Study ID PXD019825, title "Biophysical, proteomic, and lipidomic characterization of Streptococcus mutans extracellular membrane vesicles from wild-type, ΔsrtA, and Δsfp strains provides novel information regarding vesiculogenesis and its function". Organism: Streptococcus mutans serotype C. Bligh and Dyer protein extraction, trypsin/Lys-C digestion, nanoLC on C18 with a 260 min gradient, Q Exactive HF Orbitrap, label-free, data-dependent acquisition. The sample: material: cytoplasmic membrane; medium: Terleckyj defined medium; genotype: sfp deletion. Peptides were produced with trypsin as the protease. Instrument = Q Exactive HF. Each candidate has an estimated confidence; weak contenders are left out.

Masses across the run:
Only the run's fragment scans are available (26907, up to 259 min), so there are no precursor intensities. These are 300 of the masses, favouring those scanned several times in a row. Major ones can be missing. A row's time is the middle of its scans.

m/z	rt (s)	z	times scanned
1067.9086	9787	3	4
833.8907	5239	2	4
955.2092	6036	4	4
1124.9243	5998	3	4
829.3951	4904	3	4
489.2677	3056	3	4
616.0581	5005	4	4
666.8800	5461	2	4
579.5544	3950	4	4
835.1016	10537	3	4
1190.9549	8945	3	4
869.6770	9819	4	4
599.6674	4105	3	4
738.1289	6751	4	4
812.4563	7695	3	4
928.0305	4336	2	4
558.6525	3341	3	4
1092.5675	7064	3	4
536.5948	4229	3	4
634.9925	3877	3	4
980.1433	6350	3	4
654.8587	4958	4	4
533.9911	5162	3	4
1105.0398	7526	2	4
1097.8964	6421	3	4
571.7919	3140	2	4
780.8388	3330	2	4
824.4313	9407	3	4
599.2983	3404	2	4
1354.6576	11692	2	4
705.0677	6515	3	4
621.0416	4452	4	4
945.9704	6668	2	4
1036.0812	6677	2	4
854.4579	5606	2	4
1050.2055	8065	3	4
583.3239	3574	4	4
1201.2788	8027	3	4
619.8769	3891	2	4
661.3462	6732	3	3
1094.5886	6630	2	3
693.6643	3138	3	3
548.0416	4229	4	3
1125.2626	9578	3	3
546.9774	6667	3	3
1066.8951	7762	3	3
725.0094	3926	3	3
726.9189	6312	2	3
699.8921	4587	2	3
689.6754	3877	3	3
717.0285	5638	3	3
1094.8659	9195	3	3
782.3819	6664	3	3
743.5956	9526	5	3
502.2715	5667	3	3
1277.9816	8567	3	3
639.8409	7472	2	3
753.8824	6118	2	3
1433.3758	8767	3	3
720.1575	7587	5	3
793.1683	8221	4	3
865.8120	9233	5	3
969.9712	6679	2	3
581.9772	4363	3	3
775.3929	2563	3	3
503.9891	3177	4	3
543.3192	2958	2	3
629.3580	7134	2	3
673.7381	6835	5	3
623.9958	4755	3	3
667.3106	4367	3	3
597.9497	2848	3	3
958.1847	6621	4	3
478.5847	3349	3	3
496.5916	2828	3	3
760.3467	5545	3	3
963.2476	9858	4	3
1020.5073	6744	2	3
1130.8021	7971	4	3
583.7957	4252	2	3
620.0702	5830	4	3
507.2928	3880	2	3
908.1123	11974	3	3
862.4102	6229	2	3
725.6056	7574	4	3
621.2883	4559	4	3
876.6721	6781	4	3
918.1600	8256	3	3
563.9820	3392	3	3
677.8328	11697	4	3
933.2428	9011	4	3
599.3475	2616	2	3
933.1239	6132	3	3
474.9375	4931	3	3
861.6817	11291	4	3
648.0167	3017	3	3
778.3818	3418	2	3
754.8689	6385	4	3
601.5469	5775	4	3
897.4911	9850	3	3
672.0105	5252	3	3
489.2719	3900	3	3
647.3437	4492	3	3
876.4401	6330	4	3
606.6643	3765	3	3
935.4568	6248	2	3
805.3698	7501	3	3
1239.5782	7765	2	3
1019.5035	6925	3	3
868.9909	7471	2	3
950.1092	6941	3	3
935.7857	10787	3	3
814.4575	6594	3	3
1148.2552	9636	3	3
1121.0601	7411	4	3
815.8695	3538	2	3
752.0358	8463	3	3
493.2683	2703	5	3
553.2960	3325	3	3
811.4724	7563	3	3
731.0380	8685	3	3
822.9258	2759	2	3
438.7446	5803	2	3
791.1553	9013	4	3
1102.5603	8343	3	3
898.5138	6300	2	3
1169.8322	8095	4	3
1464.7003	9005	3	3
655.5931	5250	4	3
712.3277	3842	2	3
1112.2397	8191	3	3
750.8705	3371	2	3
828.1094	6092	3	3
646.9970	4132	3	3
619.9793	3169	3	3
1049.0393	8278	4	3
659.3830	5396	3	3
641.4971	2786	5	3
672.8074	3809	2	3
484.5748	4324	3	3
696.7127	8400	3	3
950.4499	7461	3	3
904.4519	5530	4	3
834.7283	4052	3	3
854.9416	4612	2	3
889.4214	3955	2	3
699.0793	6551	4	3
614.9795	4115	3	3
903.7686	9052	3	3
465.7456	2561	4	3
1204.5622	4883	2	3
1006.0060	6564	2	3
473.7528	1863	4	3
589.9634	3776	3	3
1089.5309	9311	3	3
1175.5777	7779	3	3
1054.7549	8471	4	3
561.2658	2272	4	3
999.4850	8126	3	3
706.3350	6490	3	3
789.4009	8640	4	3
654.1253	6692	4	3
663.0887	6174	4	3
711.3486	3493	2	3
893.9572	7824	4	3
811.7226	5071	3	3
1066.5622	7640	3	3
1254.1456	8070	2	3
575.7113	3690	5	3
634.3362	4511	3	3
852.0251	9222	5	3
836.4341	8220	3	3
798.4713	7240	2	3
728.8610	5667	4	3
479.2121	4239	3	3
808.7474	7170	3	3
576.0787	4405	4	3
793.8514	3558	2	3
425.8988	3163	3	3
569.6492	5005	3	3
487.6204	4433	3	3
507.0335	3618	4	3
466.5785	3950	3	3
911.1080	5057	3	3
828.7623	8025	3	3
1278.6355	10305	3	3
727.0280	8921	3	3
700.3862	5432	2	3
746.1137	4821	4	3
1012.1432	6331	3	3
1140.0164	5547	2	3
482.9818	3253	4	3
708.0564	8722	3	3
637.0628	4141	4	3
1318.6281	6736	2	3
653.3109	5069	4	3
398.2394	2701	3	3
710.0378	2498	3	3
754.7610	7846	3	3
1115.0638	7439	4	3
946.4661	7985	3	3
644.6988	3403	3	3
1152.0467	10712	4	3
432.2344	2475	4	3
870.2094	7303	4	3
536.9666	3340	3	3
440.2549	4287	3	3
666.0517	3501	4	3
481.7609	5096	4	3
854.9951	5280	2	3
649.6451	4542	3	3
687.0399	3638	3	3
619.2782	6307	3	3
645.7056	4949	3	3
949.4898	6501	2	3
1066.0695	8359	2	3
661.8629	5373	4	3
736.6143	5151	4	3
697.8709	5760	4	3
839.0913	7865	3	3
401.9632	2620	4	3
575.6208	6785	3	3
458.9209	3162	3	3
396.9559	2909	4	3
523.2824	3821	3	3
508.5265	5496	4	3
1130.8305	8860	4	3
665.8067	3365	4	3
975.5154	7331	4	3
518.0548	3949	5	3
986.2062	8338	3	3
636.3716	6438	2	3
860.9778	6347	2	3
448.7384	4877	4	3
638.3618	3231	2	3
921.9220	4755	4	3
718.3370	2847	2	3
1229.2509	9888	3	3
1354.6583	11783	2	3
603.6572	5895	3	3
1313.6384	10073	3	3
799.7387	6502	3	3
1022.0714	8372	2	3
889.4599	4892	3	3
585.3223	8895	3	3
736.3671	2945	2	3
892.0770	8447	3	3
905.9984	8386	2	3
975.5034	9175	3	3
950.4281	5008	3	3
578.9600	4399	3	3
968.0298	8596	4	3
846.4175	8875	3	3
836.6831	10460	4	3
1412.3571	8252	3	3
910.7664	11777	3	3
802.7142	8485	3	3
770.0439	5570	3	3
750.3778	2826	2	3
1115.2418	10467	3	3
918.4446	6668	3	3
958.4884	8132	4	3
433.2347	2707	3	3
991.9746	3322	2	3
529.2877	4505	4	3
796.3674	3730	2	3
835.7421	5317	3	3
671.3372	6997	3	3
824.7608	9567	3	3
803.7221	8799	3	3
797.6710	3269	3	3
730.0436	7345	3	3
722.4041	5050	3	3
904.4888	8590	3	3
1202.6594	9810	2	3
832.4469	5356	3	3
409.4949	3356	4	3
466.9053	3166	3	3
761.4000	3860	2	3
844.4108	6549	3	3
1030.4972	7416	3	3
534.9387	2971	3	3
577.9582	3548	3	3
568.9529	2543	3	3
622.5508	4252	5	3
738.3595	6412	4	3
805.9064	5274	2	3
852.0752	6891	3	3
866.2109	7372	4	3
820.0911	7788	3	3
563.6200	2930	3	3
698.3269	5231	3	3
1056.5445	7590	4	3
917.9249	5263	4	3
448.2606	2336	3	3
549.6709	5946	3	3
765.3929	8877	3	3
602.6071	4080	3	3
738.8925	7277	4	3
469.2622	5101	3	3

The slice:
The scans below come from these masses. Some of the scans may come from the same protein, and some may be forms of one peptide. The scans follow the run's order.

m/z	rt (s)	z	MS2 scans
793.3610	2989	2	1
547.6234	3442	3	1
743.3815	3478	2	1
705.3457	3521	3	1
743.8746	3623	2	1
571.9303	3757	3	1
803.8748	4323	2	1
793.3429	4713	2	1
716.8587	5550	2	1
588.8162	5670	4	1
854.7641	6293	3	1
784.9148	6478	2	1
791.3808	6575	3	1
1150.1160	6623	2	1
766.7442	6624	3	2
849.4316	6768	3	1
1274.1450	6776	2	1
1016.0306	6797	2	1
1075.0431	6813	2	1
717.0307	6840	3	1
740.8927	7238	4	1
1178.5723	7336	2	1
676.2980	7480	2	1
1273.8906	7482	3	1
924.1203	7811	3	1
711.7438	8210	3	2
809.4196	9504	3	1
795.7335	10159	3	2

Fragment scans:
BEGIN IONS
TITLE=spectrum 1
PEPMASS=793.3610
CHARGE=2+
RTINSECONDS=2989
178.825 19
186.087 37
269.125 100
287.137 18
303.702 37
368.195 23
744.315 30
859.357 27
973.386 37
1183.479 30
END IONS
Peak labels:
744.32	y6
859.36	y7
973.39	y8
186.09	b2
287.14	b3
1183.48	y10-NH3
269.13	b3-H2O
368.20	b4-H2O
Suggested sequence: NATVQVNN[+0.9840]GFDDYK
How sure: moderate, 75%
Protein: ABC transporter ATP-binding protein (IGS65_001430, A0AAX1K469), if the peptide is right

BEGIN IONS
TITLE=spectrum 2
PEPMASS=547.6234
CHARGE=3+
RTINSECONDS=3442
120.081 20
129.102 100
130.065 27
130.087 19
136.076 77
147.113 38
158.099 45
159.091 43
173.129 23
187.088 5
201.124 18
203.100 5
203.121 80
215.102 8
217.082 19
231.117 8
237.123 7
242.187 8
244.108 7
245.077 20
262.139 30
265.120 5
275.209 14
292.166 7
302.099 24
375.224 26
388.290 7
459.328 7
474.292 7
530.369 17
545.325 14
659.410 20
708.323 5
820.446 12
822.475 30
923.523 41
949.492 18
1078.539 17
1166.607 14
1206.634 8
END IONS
Peak labels:
147.11	y1
262.14	y2
375.22	y3
474.29	y4
545.33	y5
820.45	y7
949.49	y8
1078.54	y9
1206.63	y10
201.12	b2
129.10	y1-H2O
130.09	y1-NH3
173.13	a2
120.08	imm(F)
136.08	imm(Y)
Suggested sequence: ISAYKEEFQAVIDK
How sure: very strong, 99%
Protein: ABC transporter ATP-binding protein (IGS65_001430, A0AAX1K469)
Likely co-fragmented peptide: MVDEGWTYEAALKK, 3+, precursor 547.60. Ions: b2 231.12, y2 275.21, y3 388.29, y4 459.33, y5 530.37, y6 659.41, y7 822.48, y8 923.52

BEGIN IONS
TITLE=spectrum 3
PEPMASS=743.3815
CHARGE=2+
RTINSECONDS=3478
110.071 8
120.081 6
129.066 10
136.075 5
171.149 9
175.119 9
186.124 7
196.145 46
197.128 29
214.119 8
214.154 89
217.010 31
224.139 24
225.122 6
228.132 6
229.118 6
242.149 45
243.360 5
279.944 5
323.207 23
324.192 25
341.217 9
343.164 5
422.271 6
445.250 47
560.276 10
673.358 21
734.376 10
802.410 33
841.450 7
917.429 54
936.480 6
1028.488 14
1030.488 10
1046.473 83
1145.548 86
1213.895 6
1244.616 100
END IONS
Peak labels:
175.12	y1
445.25	y4
560.28	y5
673.36	y6
802.41	y7
917.43	y8
1046.47	y9
1145.55	y10
1244.62	y11
242.15	b2
341.22	b3
224.14	b2-H2O
225.12	b2-NH3
323.21	b3-H2O
324.19	b3-NH3
422.27	b4-H2O
214.15	a2
734.38	parent-H2O++
229.12	int(VE)
Suggested sequence: QIVVEDELDNGVR
How sure: very strong, 99%
Protein: 3-dehydroquinate synthase (aroB, Q8DUW2)

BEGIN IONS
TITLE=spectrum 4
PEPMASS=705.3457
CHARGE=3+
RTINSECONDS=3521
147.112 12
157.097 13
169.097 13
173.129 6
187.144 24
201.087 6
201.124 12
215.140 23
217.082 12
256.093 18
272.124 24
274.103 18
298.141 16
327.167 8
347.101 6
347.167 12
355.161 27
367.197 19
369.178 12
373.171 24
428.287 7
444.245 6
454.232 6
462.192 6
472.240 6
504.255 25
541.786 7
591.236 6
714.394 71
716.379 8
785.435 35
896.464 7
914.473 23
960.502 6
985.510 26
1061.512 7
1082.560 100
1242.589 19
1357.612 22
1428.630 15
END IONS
Peak labels:
147.11	y1
367.20	y3
504.26	y4
714.39	y6
785.44	y7
914.47	y8
985.51	y9
1082.56	y10
541.79	y10++
1242.59	y11
1357.61	y12
157.10	b2
272.12	b3
373.17	b4
472.24	b5
896.46	y8-H2O
355.16	b4-H2O
454.23	b5-H2O
444.25	a5
169.10	int(PA)
173.13	int(TV-CO)
187.14	int(TL-CO)
201.09	int(AE)
201.12	int(TV)
215.14	int(TL)
217.08	int(DT)
256.09	int(GDT-H2O)
274.10	int(GDT)
298.14	int(PAE)
347.10	int(ADC[+57.0215])
369.18	int(PAEA)
Suggested sequence: VGDTVTLADC[+57.0215]PAEAPLHGYK
How sure: very strong, 99%
Protein: Elongation factor 4 (lepA, Q8DTF3)

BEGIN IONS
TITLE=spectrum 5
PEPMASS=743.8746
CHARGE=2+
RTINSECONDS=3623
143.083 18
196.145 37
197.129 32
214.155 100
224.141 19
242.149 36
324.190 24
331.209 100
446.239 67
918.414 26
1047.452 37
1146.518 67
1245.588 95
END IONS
Against scan 3, this peptide measures about 0.99 Da heavier. Recurring here: scan 3's b2. Shifted by that mass: that scan's y4 to 446.24, y8 to 918.41, y9 to 1047.45, y10 to 1146.52, y11 to 1245.59.
Peak labels:
331.21	y3
446.24	y4
918.41	y8
1047.45	y9
1146.52	y10
1245.59	y11
242.15	b2
224.14	b2-H2O
324.19	b3-NH3
214.16	a2
Suggested sequence: QIVVEDELDN[+0.9840]GVR
How sure: very strong, 99%
Protein: 3-dehydroquinate synthase (aroB, Q8DUW2)

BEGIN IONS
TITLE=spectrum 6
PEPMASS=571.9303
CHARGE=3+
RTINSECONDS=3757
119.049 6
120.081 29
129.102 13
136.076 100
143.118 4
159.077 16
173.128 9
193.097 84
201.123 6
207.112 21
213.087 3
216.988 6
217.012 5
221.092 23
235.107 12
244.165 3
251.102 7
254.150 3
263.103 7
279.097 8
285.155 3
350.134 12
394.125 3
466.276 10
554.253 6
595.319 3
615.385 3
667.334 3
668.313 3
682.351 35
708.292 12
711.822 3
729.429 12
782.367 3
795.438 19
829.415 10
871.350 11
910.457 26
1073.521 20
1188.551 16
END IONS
Peak labels:
466.28	y3
595.32	y4
682.35	y5
795.44	y6
910.46	y7
1073.52	y8
1188.55	y9
668.31	y10++
711.82	y11++
221.09	b2
129.10	y1-H2O
193.10	a2
159.08	int(AS)
173.13	int(IS-CO)
201.12	int(IS)
207.11	int(YA-CO)
235.11	int(YA)
251.10	int(DY-CO)
263.10	int(FD)
279.10	int(DY)
350.13	int(SFD)
394.13	int(DYD)
120.08	imm(F)
136.08	imm(Y)
Suggested sequence: GYASFDYDISEYRK
How sure: very strong, 99%
Protein: Elongation factor 4 (lepA, Q8DTF3)

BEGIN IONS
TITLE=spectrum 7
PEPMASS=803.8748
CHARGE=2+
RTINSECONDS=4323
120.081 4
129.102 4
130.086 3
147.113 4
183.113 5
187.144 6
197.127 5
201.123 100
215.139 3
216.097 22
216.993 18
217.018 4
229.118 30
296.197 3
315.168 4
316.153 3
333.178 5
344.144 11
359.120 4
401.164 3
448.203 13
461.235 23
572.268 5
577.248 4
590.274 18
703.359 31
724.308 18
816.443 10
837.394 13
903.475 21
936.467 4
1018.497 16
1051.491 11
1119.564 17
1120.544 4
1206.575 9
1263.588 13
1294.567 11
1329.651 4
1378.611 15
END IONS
Peak labels:
147.11	y1
461.24	y4
590.27	y5
703.36	y6
816.44	y7
903.48	y8
1018.50	y9
1119.56	y10
1206.58	y11
1263.59	y12
1378.61	y13
229.12	b2
344.14	b3
401.16	b4
129.10	y1-H2O
130.09	y1-NH3
572.27	y5-H2O
201.12	a2
316.15	a3
Suggested sequence: DLDGSTDSILENAEK
How sure: very strong, 99%
Protein: 3-dehydroquinate synthase (aroB, Q8DUW2)

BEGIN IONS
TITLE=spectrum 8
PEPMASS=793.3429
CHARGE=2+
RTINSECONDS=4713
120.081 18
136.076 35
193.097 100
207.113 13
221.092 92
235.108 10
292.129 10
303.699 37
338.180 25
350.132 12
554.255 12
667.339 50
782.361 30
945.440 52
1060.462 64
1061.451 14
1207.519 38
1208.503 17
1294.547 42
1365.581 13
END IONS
Compared with scan 6, the neutral mass is about 128.10 Da lighter. Shared peaks include scan 6's b2. Moved by the same mass: that scan's y3 to 338.18 (y2 here), y5 to 554.26 (y4 here), y6 to 667.34 (y5 here), y7 to 782.36 (y6 here), y8 to 945.44 (y7 here).
Peak labels:
338.18	y2
554.26	y4
667.34	y5
782.36	y6
945.44	y7
1060.46	y8
1207.52	y9
1294.55	y10
1365.58	y11
221.09	b2
292.13	b3
193.10	a2
207.11	int(YA-CO)
235.11	int(YA)
350.13	int(SFD)
120.08	imm(F)
136.08	imm(Y)
Suggested sequence: GYASFDYDISEYR
How sure: very strong, 99%
Protein: Elongation factor 4 (lepA, Q8DTF3)

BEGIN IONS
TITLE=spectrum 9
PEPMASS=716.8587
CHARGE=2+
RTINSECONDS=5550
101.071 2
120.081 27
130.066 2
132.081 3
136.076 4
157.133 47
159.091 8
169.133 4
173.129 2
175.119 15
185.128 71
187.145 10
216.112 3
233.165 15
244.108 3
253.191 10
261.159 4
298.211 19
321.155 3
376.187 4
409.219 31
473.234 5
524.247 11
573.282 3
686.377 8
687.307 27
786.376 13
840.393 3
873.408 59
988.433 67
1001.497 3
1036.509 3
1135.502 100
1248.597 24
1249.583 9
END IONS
Peak labels:
175.12	y1
409.22	y3
524.25	y4
687.31	y5
786.38	y6
873.41	y7
988.43	y8
1135.50	y9
1248.60	y10
185.13	b2
298.21	b3
321.16	y2-NH3
157.13	a2
233.17	int(IF-CO)
261.16	int(IF)
376.19	int(IFD)
120.08	imm(F)
136.08	imm(Y)
Suggested sequence: ALIFDSVYDAYR
How sure: very strong, 99%
Protein: Elongation factor 4 (lepA, Q8DTF3)

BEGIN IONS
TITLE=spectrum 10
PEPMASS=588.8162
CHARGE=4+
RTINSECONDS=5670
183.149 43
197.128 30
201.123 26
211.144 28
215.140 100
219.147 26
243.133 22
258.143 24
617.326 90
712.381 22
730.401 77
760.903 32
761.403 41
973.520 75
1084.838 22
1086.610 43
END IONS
Compared with scan 2, this peptide measures about 711.39 Da heavier. Shared peaks include scan 2's b2. Moved by the same mass: scan 2's y2 to 973.52 (y9 here), y3 to 1086.61 (y10 here).
Peak labels:
617.33	y6
730.40	y7
973.52	y9
1086.61	y10
201.12	b2
258.14	y2-H2O
215.14	int(LE-CO)
243.13	int(LE)
Suggested sequence: ISAYKEEFQAVIDKIGNGLEK
How sure: strong, 90%
Protein: ABC transporter ATP-binding protein (IGS65_001430, A0AAX1K469)

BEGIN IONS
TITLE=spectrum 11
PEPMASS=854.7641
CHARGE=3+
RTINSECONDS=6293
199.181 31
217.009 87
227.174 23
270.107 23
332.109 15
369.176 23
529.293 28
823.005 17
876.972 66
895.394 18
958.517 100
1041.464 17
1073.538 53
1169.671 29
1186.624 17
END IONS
Peak labels:
958.52	y9
1073.54	y10
1186.62	y11
895.39	b8
270.11	int(PDG)
369.18	int(PDGV)
Suggested sequence: NM[+15.9949]VGTFTQPDGVLIDPDTLNTLGK
How sure: weak, 60%
Protein: 3-dehydroquinate synthase (aroB, Q8DUW2), if the peptide is right

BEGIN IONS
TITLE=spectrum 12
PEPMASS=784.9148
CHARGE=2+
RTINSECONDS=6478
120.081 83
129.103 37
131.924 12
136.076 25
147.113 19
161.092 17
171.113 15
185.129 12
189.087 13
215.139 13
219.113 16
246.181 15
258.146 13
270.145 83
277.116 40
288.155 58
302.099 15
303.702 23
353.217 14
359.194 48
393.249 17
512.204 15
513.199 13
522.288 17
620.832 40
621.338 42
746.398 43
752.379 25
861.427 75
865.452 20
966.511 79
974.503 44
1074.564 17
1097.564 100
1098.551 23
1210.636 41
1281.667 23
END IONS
Peak labels:
147.11	y1
246.18	y2
393.25	y3
522.29	y4
752.38	y6
966.51	y8
1097.56	y9
1210.64	y10
1281.67	y11
189.09	b2
288.16	b3
359.19	b4
129.10	y1-H2O
270.15	b3-H2O
161.09	a2
171.11	int(VA)
185.13	int(AL)
215.14	int(TL)
258.15	int(SVA)
277.12	int(EF)
120.08	imm(F)
Suggested sequence: TSVALMTLTEEFVK
How sure: very strong, 99%
Protein: ABC transporter ATP-binding protein (IGS65_001430, A0AAX1K469)

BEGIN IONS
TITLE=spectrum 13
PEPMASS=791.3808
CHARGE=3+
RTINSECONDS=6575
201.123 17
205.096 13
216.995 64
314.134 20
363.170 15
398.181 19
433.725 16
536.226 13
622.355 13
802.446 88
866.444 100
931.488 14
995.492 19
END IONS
Peak labels:
622.36	y5
866.44	y7
433.73	y7++
995.49	y8
205.10	b2
802.45	y7-CH4SO
931.49	y8-CH4SO
314.13	int(PTD)
398.18	int(PWN)
Suggested sequence: FGLPTDYSPWNVEPM[+15.9949]YQALK
How sure: weak, 60%
Protein: 3-dehydroquinate synthase (aroB, Q8DUW2), if the peptide is right

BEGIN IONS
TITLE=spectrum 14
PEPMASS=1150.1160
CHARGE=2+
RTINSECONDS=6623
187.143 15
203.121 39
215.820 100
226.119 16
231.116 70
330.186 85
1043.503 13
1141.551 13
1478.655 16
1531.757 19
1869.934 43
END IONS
Peak labels:
1531.76	y14
231.12	b2
330.19	b3
203.12	a2
226.12	int(PQ)
Suggested sequence: MVVVPQLGQAAINQISLEEMK at M+1
How sure: weak, 60%
Protein: 3-dehydroquinate synthase (aroB, Q8DUW2), if the peptide is right

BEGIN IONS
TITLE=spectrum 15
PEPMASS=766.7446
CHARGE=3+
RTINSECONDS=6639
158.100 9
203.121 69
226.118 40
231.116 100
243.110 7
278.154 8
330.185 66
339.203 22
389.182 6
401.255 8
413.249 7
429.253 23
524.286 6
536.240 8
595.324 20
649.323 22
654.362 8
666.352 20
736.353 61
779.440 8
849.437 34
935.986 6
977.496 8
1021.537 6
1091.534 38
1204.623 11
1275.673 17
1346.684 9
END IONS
Peak labels:
278.15	y2
536.24	y4
649.32	y5
736.35	y6
849.44	y7
977.50	y8
1091.53	y9
1204.62	y10
1275.67	y11
1346.68	y12
231.12	b2
330.19	b3
429.25	b4
654.36	b6
389.18	y3-H2O
203.12	a2
401.26	a4
226.12	int(PQ)
243.11	int(NQ)
339.20	int(PQL)
524.29	int(PQLGQ)
Suggested sequence: MVVVPQLGQAAINQISLEEMK
How sure: very strong, 99%
Protein: 3-dehydroquinate synthase (aroB, Q8DUW2)

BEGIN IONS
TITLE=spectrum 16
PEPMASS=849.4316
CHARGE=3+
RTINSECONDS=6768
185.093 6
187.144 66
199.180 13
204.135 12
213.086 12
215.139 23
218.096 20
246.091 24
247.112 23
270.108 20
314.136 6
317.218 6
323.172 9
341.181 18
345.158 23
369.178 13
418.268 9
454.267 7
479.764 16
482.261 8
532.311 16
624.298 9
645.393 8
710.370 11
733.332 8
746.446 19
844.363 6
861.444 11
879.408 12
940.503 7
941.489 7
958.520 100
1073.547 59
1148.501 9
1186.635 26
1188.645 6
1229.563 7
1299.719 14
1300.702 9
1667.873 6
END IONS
Peak labels:
204.14	y2
317.22	y3
418.27	y4
532.31	y5
645.39	y6
746.45	y7
958.52	y9
479.76	y9++
1073.55	y10
1186.64	y11
1299.72	y12
1667.87	y16
246.09	b2
345.16	b3
879.41	b8
1148.50	b11
940.50	y9-H2O
941.49	y9-NH3
733.33	b7-H2O
1229.56	b12-H2O
218.10	a2
185.09	int(PD-CO)
187.14	int(TL-CO)
213.09	int(PD)
215.14	int(TL)
270.11	int(PDG)
314.14	int(PDT)
369.18	int(PDGV)
482.26	int(PDGVL)
Suggested sequence: NMVGTFTQPDGVLIDPDTLNTLGK
How sure: very strong, 99%
Protein: 3-dehydroquinate synthase (aroB, Q8DUW2)

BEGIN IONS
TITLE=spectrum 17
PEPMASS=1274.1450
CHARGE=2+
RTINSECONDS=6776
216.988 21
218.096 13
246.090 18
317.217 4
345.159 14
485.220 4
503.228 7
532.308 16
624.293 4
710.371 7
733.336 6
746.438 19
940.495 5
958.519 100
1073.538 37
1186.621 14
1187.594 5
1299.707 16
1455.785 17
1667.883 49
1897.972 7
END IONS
Peak labels:
317.22	y3
532.31	y5
746.44	y7
958.52	y9
1073.54	y10
1186.62	y11
1299.71	y12
1455.79	y14
1667.88	y16
246.09	b2
345.16	b3
503.23	b5
940.50	y9-H2O
485.22	b5-H2O
733.34	b7-H2O
218.10	a2
Suggested sequence: NMVGTFTQPDGVLIDPDTLNTLGK at M+1
How sure: strong, 95%
Protein: 3-dehydroquinate synthase (aroB, Q8DUW2)

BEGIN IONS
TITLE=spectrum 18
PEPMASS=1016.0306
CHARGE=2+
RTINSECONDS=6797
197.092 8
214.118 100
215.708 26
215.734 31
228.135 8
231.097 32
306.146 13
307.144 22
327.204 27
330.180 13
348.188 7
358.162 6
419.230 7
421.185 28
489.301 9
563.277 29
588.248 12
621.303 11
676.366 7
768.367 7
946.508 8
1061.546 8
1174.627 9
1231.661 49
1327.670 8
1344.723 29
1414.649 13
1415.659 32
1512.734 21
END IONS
Peak labels:
489.30	y5
946.51	y10
1061.55	y11
1174.63	y12
1231.66	y13
1344.72	y14
231.10	b2
588.25	b5
358.16	int(IED)
Suggested sequence: TEIEDVIGLDASEAVLASAK
How sure: strong, 90%
Protein: Elongation factor 4 (lepA, Q8DTF3)

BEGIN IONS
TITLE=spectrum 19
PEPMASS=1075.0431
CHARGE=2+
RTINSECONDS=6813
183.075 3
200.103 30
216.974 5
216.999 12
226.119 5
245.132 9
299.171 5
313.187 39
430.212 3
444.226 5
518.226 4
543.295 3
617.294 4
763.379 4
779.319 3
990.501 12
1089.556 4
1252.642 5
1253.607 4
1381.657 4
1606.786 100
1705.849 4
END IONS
Peak labels:
763.38	y6
990.50	y9
1252.64	y11
1606.79	y14
1705.85	y15
200.10	b2
313.19	b3
444.23	b4
543.30	b5
183.08	b2-NH3
226.12	int(PQ)
245.13	int(IM)
518.23	int(PQEY)
617.29	int(PQEYV)
Suggested sequence: AQIMVPQEYVGAVMELSQR
How sure: very strong, 99%
Protein: Elongation factor 4 (lepA, Q8DTF3)

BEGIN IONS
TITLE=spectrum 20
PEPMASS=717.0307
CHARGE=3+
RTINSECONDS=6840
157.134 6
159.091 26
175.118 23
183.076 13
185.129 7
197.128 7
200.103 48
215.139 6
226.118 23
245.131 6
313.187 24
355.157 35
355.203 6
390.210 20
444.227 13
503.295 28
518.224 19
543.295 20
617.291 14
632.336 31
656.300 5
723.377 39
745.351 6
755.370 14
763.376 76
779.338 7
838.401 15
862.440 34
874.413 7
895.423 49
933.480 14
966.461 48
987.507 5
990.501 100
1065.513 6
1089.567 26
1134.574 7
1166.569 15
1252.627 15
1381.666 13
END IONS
The same neutral mass as scan 19, in a different charge state and at about the same time. The peaks in common include that scan's b2, b3, b4, b5, y6, y9 and y11.
Peak labels:
175.12	y1
390.21	y3
503.30	y4
632.34	y5
763.38	y6
862.44	y7
933.48	y8
990.50	y9
1089.57	y10
1252.63	y11
1381.67	y12
755.37	y13++
200.10	b2
313.19	b3
444.23	b4
543.30	b5
183.08	b2-NH3
197.13	int(VP)
226.12	int(PQ)
245.13	int(IM)
518.22	int(PQEY)
617.29	int(PQEYV)
Suggested sequence: AQIMVPQEYVGAVMELSQR
How sure: very strong, 99%
Protein: Elongation factor 4 (lepA, Q8DTF3)

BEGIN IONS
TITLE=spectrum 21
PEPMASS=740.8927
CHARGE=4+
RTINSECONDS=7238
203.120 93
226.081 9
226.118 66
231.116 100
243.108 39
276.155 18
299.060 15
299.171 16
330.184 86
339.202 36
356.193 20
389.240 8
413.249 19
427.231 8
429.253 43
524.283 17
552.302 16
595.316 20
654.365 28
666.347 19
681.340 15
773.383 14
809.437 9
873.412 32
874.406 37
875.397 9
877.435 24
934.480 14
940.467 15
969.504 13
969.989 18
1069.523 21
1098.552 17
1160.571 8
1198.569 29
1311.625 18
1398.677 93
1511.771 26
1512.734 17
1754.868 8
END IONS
Against scan 15, this peptide measures about 662.33 Da heavier. Recurring here: scan 15's b2, b3, b4 and b6. Shifted by that mass: scan 15's y4 to 1198.57 (y9 here), y6 to 1398.68 (y11 here), y7 to 1511.77 (y12 here).
Peak labels:
276.16	y2
389.24	y3
552.30	y4
681.34	y5
809.44	y6
1069.52	y8
1198.57	y9
1398.68	y11
1511.77	y12
877.44	y14++
969.50	y16++
231.12	b2
330.18	b3
429.25	b4
654.37	b6
203.12	a2
226.12	int(PQ)
243.11	int(NQ)
299.17	int(QLG)
339.20	int(PQL)
356.19	int(INQ)
427.23	int(QLGQ)
524.28	int(PQLGQ)
595.32	int(PQLGQA)
Suggested sequence: MVVVPQLGQAAINQISLEEMKEYLEK
How sure: very strong, 99%
Protein: 3-dehydroquinate synthase (aroB, Q8DUW2)

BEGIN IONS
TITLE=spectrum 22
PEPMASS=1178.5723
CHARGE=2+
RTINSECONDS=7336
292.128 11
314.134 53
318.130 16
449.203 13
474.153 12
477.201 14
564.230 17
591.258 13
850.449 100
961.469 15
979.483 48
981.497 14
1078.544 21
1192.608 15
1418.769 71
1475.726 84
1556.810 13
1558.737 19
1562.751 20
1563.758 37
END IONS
Peak labels:
850.45	y7
979.48	y8
1078.54	y9
1192.61	y10
1475.73	y12
1562.75	y13
961.47	y8-H2O
292.13	int(YQ)
314.13	int(PTD)
591.26	int(PMYQA)
1563.76	y13 isotope
Suggested sequence: FGLPTDYSPWNVEPMYQALK
How sure: strong, 90%
Protein: 3-dehydroquinate synthase (aroB, Q8DUW2)

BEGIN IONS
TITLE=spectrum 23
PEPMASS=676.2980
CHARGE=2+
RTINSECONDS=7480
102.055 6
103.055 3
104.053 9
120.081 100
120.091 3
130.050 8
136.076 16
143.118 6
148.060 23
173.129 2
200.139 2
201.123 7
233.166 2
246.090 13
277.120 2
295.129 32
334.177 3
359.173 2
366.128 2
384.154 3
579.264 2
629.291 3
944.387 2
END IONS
Peak labels:
148.06	y1
295.13	y2
246.09	b2
359.17	b3
944.39	b8
130.05	y1-H2O
277.12	y2-H2O
173.13	int(IS-CO)
201.12	int(IS)
334.18	int(YGL)
366.13	int(SDY)
384.15	int(YYG)
102.06	imm(E)
104.05	imm(M)
120.08	imm(F)
136.08	imm(Y)
Suggested sequence: MNISDYYGLFE
How sure: very strong, 99%
Protein: ABC transporter ATP-binding protein (IGS65_001430, A0AAX1K469)

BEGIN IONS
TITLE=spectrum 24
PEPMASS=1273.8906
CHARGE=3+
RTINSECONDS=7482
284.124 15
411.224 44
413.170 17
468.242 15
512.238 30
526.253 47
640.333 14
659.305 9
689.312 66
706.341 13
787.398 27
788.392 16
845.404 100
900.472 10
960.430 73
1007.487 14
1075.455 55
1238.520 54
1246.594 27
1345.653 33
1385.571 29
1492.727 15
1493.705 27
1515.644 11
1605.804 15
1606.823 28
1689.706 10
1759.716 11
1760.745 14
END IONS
Peak labels: none
Suggested sequence: not identified

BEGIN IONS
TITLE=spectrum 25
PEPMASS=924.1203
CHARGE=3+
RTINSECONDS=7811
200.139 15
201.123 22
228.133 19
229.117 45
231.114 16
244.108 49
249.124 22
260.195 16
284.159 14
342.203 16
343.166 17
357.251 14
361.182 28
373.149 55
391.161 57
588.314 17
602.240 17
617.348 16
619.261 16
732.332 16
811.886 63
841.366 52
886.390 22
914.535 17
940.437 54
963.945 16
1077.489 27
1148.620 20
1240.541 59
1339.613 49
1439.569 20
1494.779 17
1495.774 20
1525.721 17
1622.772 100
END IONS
Peak labels:
361.18	y3
841.37	y7
940.44	y8
1077.49	y9
1240.54	y10
1339.61	y11
1525.72	y13
1622.77	y14
811.89	y14++
391.16	b3
619.26	b5
343.17	y3-H2O
373.15	b3-H2O
602.24	b5-NH3
249.12	a2
200.14	int(NI-CO)
201.12	int(ID-CO)
228.13	int(NI)
229.12	int(ID)
284.16	int(PSV)
342.20	int(IDL)
Suggested sequence: EFNIDLIMTAPSVVYHVYTTDGER
How sure: strong, 90%
Protein: Elongation factor 4 (lepA, Q8DTF3)

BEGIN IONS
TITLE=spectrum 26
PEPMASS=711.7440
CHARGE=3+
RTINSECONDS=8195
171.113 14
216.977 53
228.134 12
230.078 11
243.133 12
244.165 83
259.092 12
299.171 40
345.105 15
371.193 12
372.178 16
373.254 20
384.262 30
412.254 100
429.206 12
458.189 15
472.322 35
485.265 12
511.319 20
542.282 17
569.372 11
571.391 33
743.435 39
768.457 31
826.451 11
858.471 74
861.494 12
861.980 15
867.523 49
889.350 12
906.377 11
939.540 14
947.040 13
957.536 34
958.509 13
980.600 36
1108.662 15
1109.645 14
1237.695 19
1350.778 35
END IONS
Peak labels:
244.17	y2
511.32	y5
768.46	y7
867.52	y8
980.60	y9
1108.66	y10
1237.70	y11
1350.78	y12
299.17	b4
412.25	b5
861.49	b16++
171.11	int(GI)
228.13	int(GIG)
243.13	int(IE)
259.09	int(EE)
Suggested sequence: AGIGIEEILEQIVEKVPAPK
How sure: very strong, 99%
Protein: Elongation factor 4 (lepA, Q8DTF3)
Likely co-fragmented peptide: VFNSEEEAIEAVLNDDIVDGDVVVVR, 4+, precursor 712.11. Ions: y3 373.25, y4 472.32, y5 571.39, y7 743.44, b8 906.38

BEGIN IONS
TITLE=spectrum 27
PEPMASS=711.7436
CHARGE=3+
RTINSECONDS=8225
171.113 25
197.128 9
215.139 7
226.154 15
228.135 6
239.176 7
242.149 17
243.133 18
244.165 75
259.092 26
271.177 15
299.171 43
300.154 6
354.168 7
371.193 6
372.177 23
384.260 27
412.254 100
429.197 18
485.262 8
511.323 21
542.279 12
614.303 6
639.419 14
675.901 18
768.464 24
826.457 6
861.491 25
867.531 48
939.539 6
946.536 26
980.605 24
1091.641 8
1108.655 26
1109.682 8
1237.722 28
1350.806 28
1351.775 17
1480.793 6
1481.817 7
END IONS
The same precursor as scan 26. Shared peaks include scan 26's y2, y5, y7, y8, y9, y10, y11 and y12.
Peak labels:
244.17	y2
511.32	y5
639.42	y6
768.46	y7
867.53	y8
980.61	y9
1108.66	y10
1237.72	y11
1350.81	y12
675.90	y12++
946.54	y17++
242.15	b3
299.17	b4
412.25	b5
861.49	b16++
226.15	y2-H2O
1091.64	y10-NH3
271.18	a4
384.26	a5
171.11	int(GI)
197.13	int(VP)
215.14	int(IE-CO)
228.14	int(GIG)
243.13	int(IE)
259.09	int(EE)
300.15	int(GIE)
371.19	int(LEQ)
372.18	int(IEE)
429.20	int(GIEE)
485.26	int(IEEI)
Suggested sequence: AGIGIEEILEQIVEKVPAPK
How sure: very strong, 99%
Protein: Elongation factor 4 (lepA, Q8DTF3)

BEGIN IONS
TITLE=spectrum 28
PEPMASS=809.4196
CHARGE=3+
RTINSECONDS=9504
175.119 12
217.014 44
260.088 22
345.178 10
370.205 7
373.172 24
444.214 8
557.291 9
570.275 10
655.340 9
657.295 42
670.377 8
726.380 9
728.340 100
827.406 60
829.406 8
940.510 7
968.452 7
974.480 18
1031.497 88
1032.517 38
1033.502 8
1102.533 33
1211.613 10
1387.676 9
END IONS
Peak labels:
175.12	y1
570.28	y4
657.30	y5
728.34	y6
827.41	y7
974.48	y8
1031.50	y9
1102.53	y10
1387.68	y13
260.09	b3
373.17	b4
557.29	b6
670.38	b7
940.51	b11
1211.61	b14
345.18	a4
Suggested sequence: SDGIIALGGGVVGDLAGFVASTYMR
How sure: very strong, 99%
Protein: 3-dehydroquinate synthase (aroB, Q8DUW2)

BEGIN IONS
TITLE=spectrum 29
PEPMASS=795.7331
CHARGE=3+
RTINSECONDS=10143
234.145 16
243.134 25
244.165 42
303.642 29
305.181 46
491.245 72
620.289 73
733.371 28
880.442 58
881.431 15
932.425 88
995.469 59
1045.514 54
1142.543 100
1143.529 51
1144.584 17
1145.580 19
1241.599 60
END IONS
Peak labels:
234.15	y2
305.18	y3
491.25	y5
620.29	y6
733.37	y7
880.44	y8
995.47	y9
1142.54	y10
1241.60	y11
932.43	b9
1045.51	b10
1144.58	b11
243.13	int(LE)
1145.58	b11 isotope
Suggested sequence: LGLEDAGFEIVVFDFLEGEASK
How sure: very strong, 99%
Protein: 3-dehydroquinate synthase (aroB, Q8DUW2)

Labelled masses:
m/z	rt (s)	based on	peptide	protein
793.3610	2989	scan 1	NATVQVNN[+0.9840]GFDDYK (uncertain)	ABC transporter ATP-binding protein (A0AAX1K469), if the peptide is right
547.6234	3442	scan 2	ISAYKEEFQAVIDK	ABC transporter ATP-binding protein (A0AAX1K469)
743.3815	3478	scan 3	QIVVEDELDNGVR	aroB
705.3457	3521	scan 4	VGDTVTLADC[+57.0215]PAEAPLHGYK	lepA
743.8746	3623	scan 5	QIVVEDELDN[+0.9840]GVR	aroB
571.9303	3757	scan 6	GYASFDYDISEYRK	lepA
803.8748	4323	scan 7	DLDGSTDSILENAEK	aroB
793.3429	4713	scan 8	GYASFDYDISEYR	lepA
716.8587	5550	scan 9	ALIFDSVYDAYR	lepA
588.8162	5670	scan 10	ISAYKEEFQAVIDKIGNGLEK	ABC transporter ATP-binding protein (A0AAX1K469)
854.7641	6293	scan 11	NM[+15.9949]VGTFTQPDGVLIDPDTLNTLGK (uncertain)	aroB, if the peptide is right
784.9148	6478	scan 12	TSVALMTLTEEFVK	ABC transporter ATP-binding protein (A0AAX1K469)
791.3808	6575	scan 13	FGLPTDYSPWNVEPM[+15.9949]YQALK (uncertain)	aroB, if the peptide is right
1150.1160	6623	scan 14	MVVVPQLGQAAINQISLEEMK at M+1 (uncertain)	aroB, if the peptide is right
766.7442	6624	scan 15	MVVVPQLGQAAINQISLEEMK	aroB
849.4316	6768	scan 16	NMVGTFTQPDGVLIDPDTLNTLGK	aroB
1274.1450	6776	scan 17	NMVGTFTQPDGVLIDPDTLNTLGK at M+1	aroB
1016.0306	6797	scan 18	TEIEDVIGLDASEAVLASAK	lepA
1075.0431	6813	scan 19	AQIMVPQEYVGAVMELSQR	lepA
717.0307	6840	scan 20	AQIMVPQEYVGAVMELSQR	lepA
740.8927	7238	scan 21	MVVVPQLGQAAINQISLEEMKEYLEK	aroB
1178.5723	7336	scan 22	FGLPTDYSPWNVEPMYQALK	aroB
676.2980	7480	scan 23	MNISDYYGLFE	ABC transporter ATP-binding protein (A0AAX1K469)
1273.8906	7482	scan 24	not assigned	-
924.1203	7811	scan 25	EFNIDLIMTAPSVVYHVYTTDGER	lepA
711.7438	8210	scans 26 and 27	AGIGIEEILEQIVEKVPAPK	lepA
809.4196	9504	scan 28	SDGIIALGGGVVGDLAGFVASTYMR	aroB
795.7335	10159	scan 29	LGLEDAGFEIVVFDFLEGEASK	aroB

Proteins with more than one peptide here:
- Scans 2, 10, 12 and 23: 4 peptides of ABC transporter ATP-binding protein (IGS65_001430, A0AAX1K469). These scans cover residues 123-143, 186-199 and 242-252 of its 252 residues. Scan 1 may belong here too.
- Scans 3, 5, 7, 15, 16, 17, 21, 22, 28 and 29: 8 peptides of 3-dehydroquinate synthase (aroB, Q8DUW2). These scans cover residues 55-76, 96-120, 152-175, 202-216, 227-239, 299-318 and 330-355 of its 355 residues. Scans 11, 13 and 14 may belong here too.
- Scans 4, 6, 8, 9, 18, 19, 20, 25, 26 and 27: 8 peptides of Elongation factor 4 (lepA, Q8DTF3). These scans cover residues 154-193, 202-213, 279-298, 367-390, 415-433 and 474-487 of its 611 residues.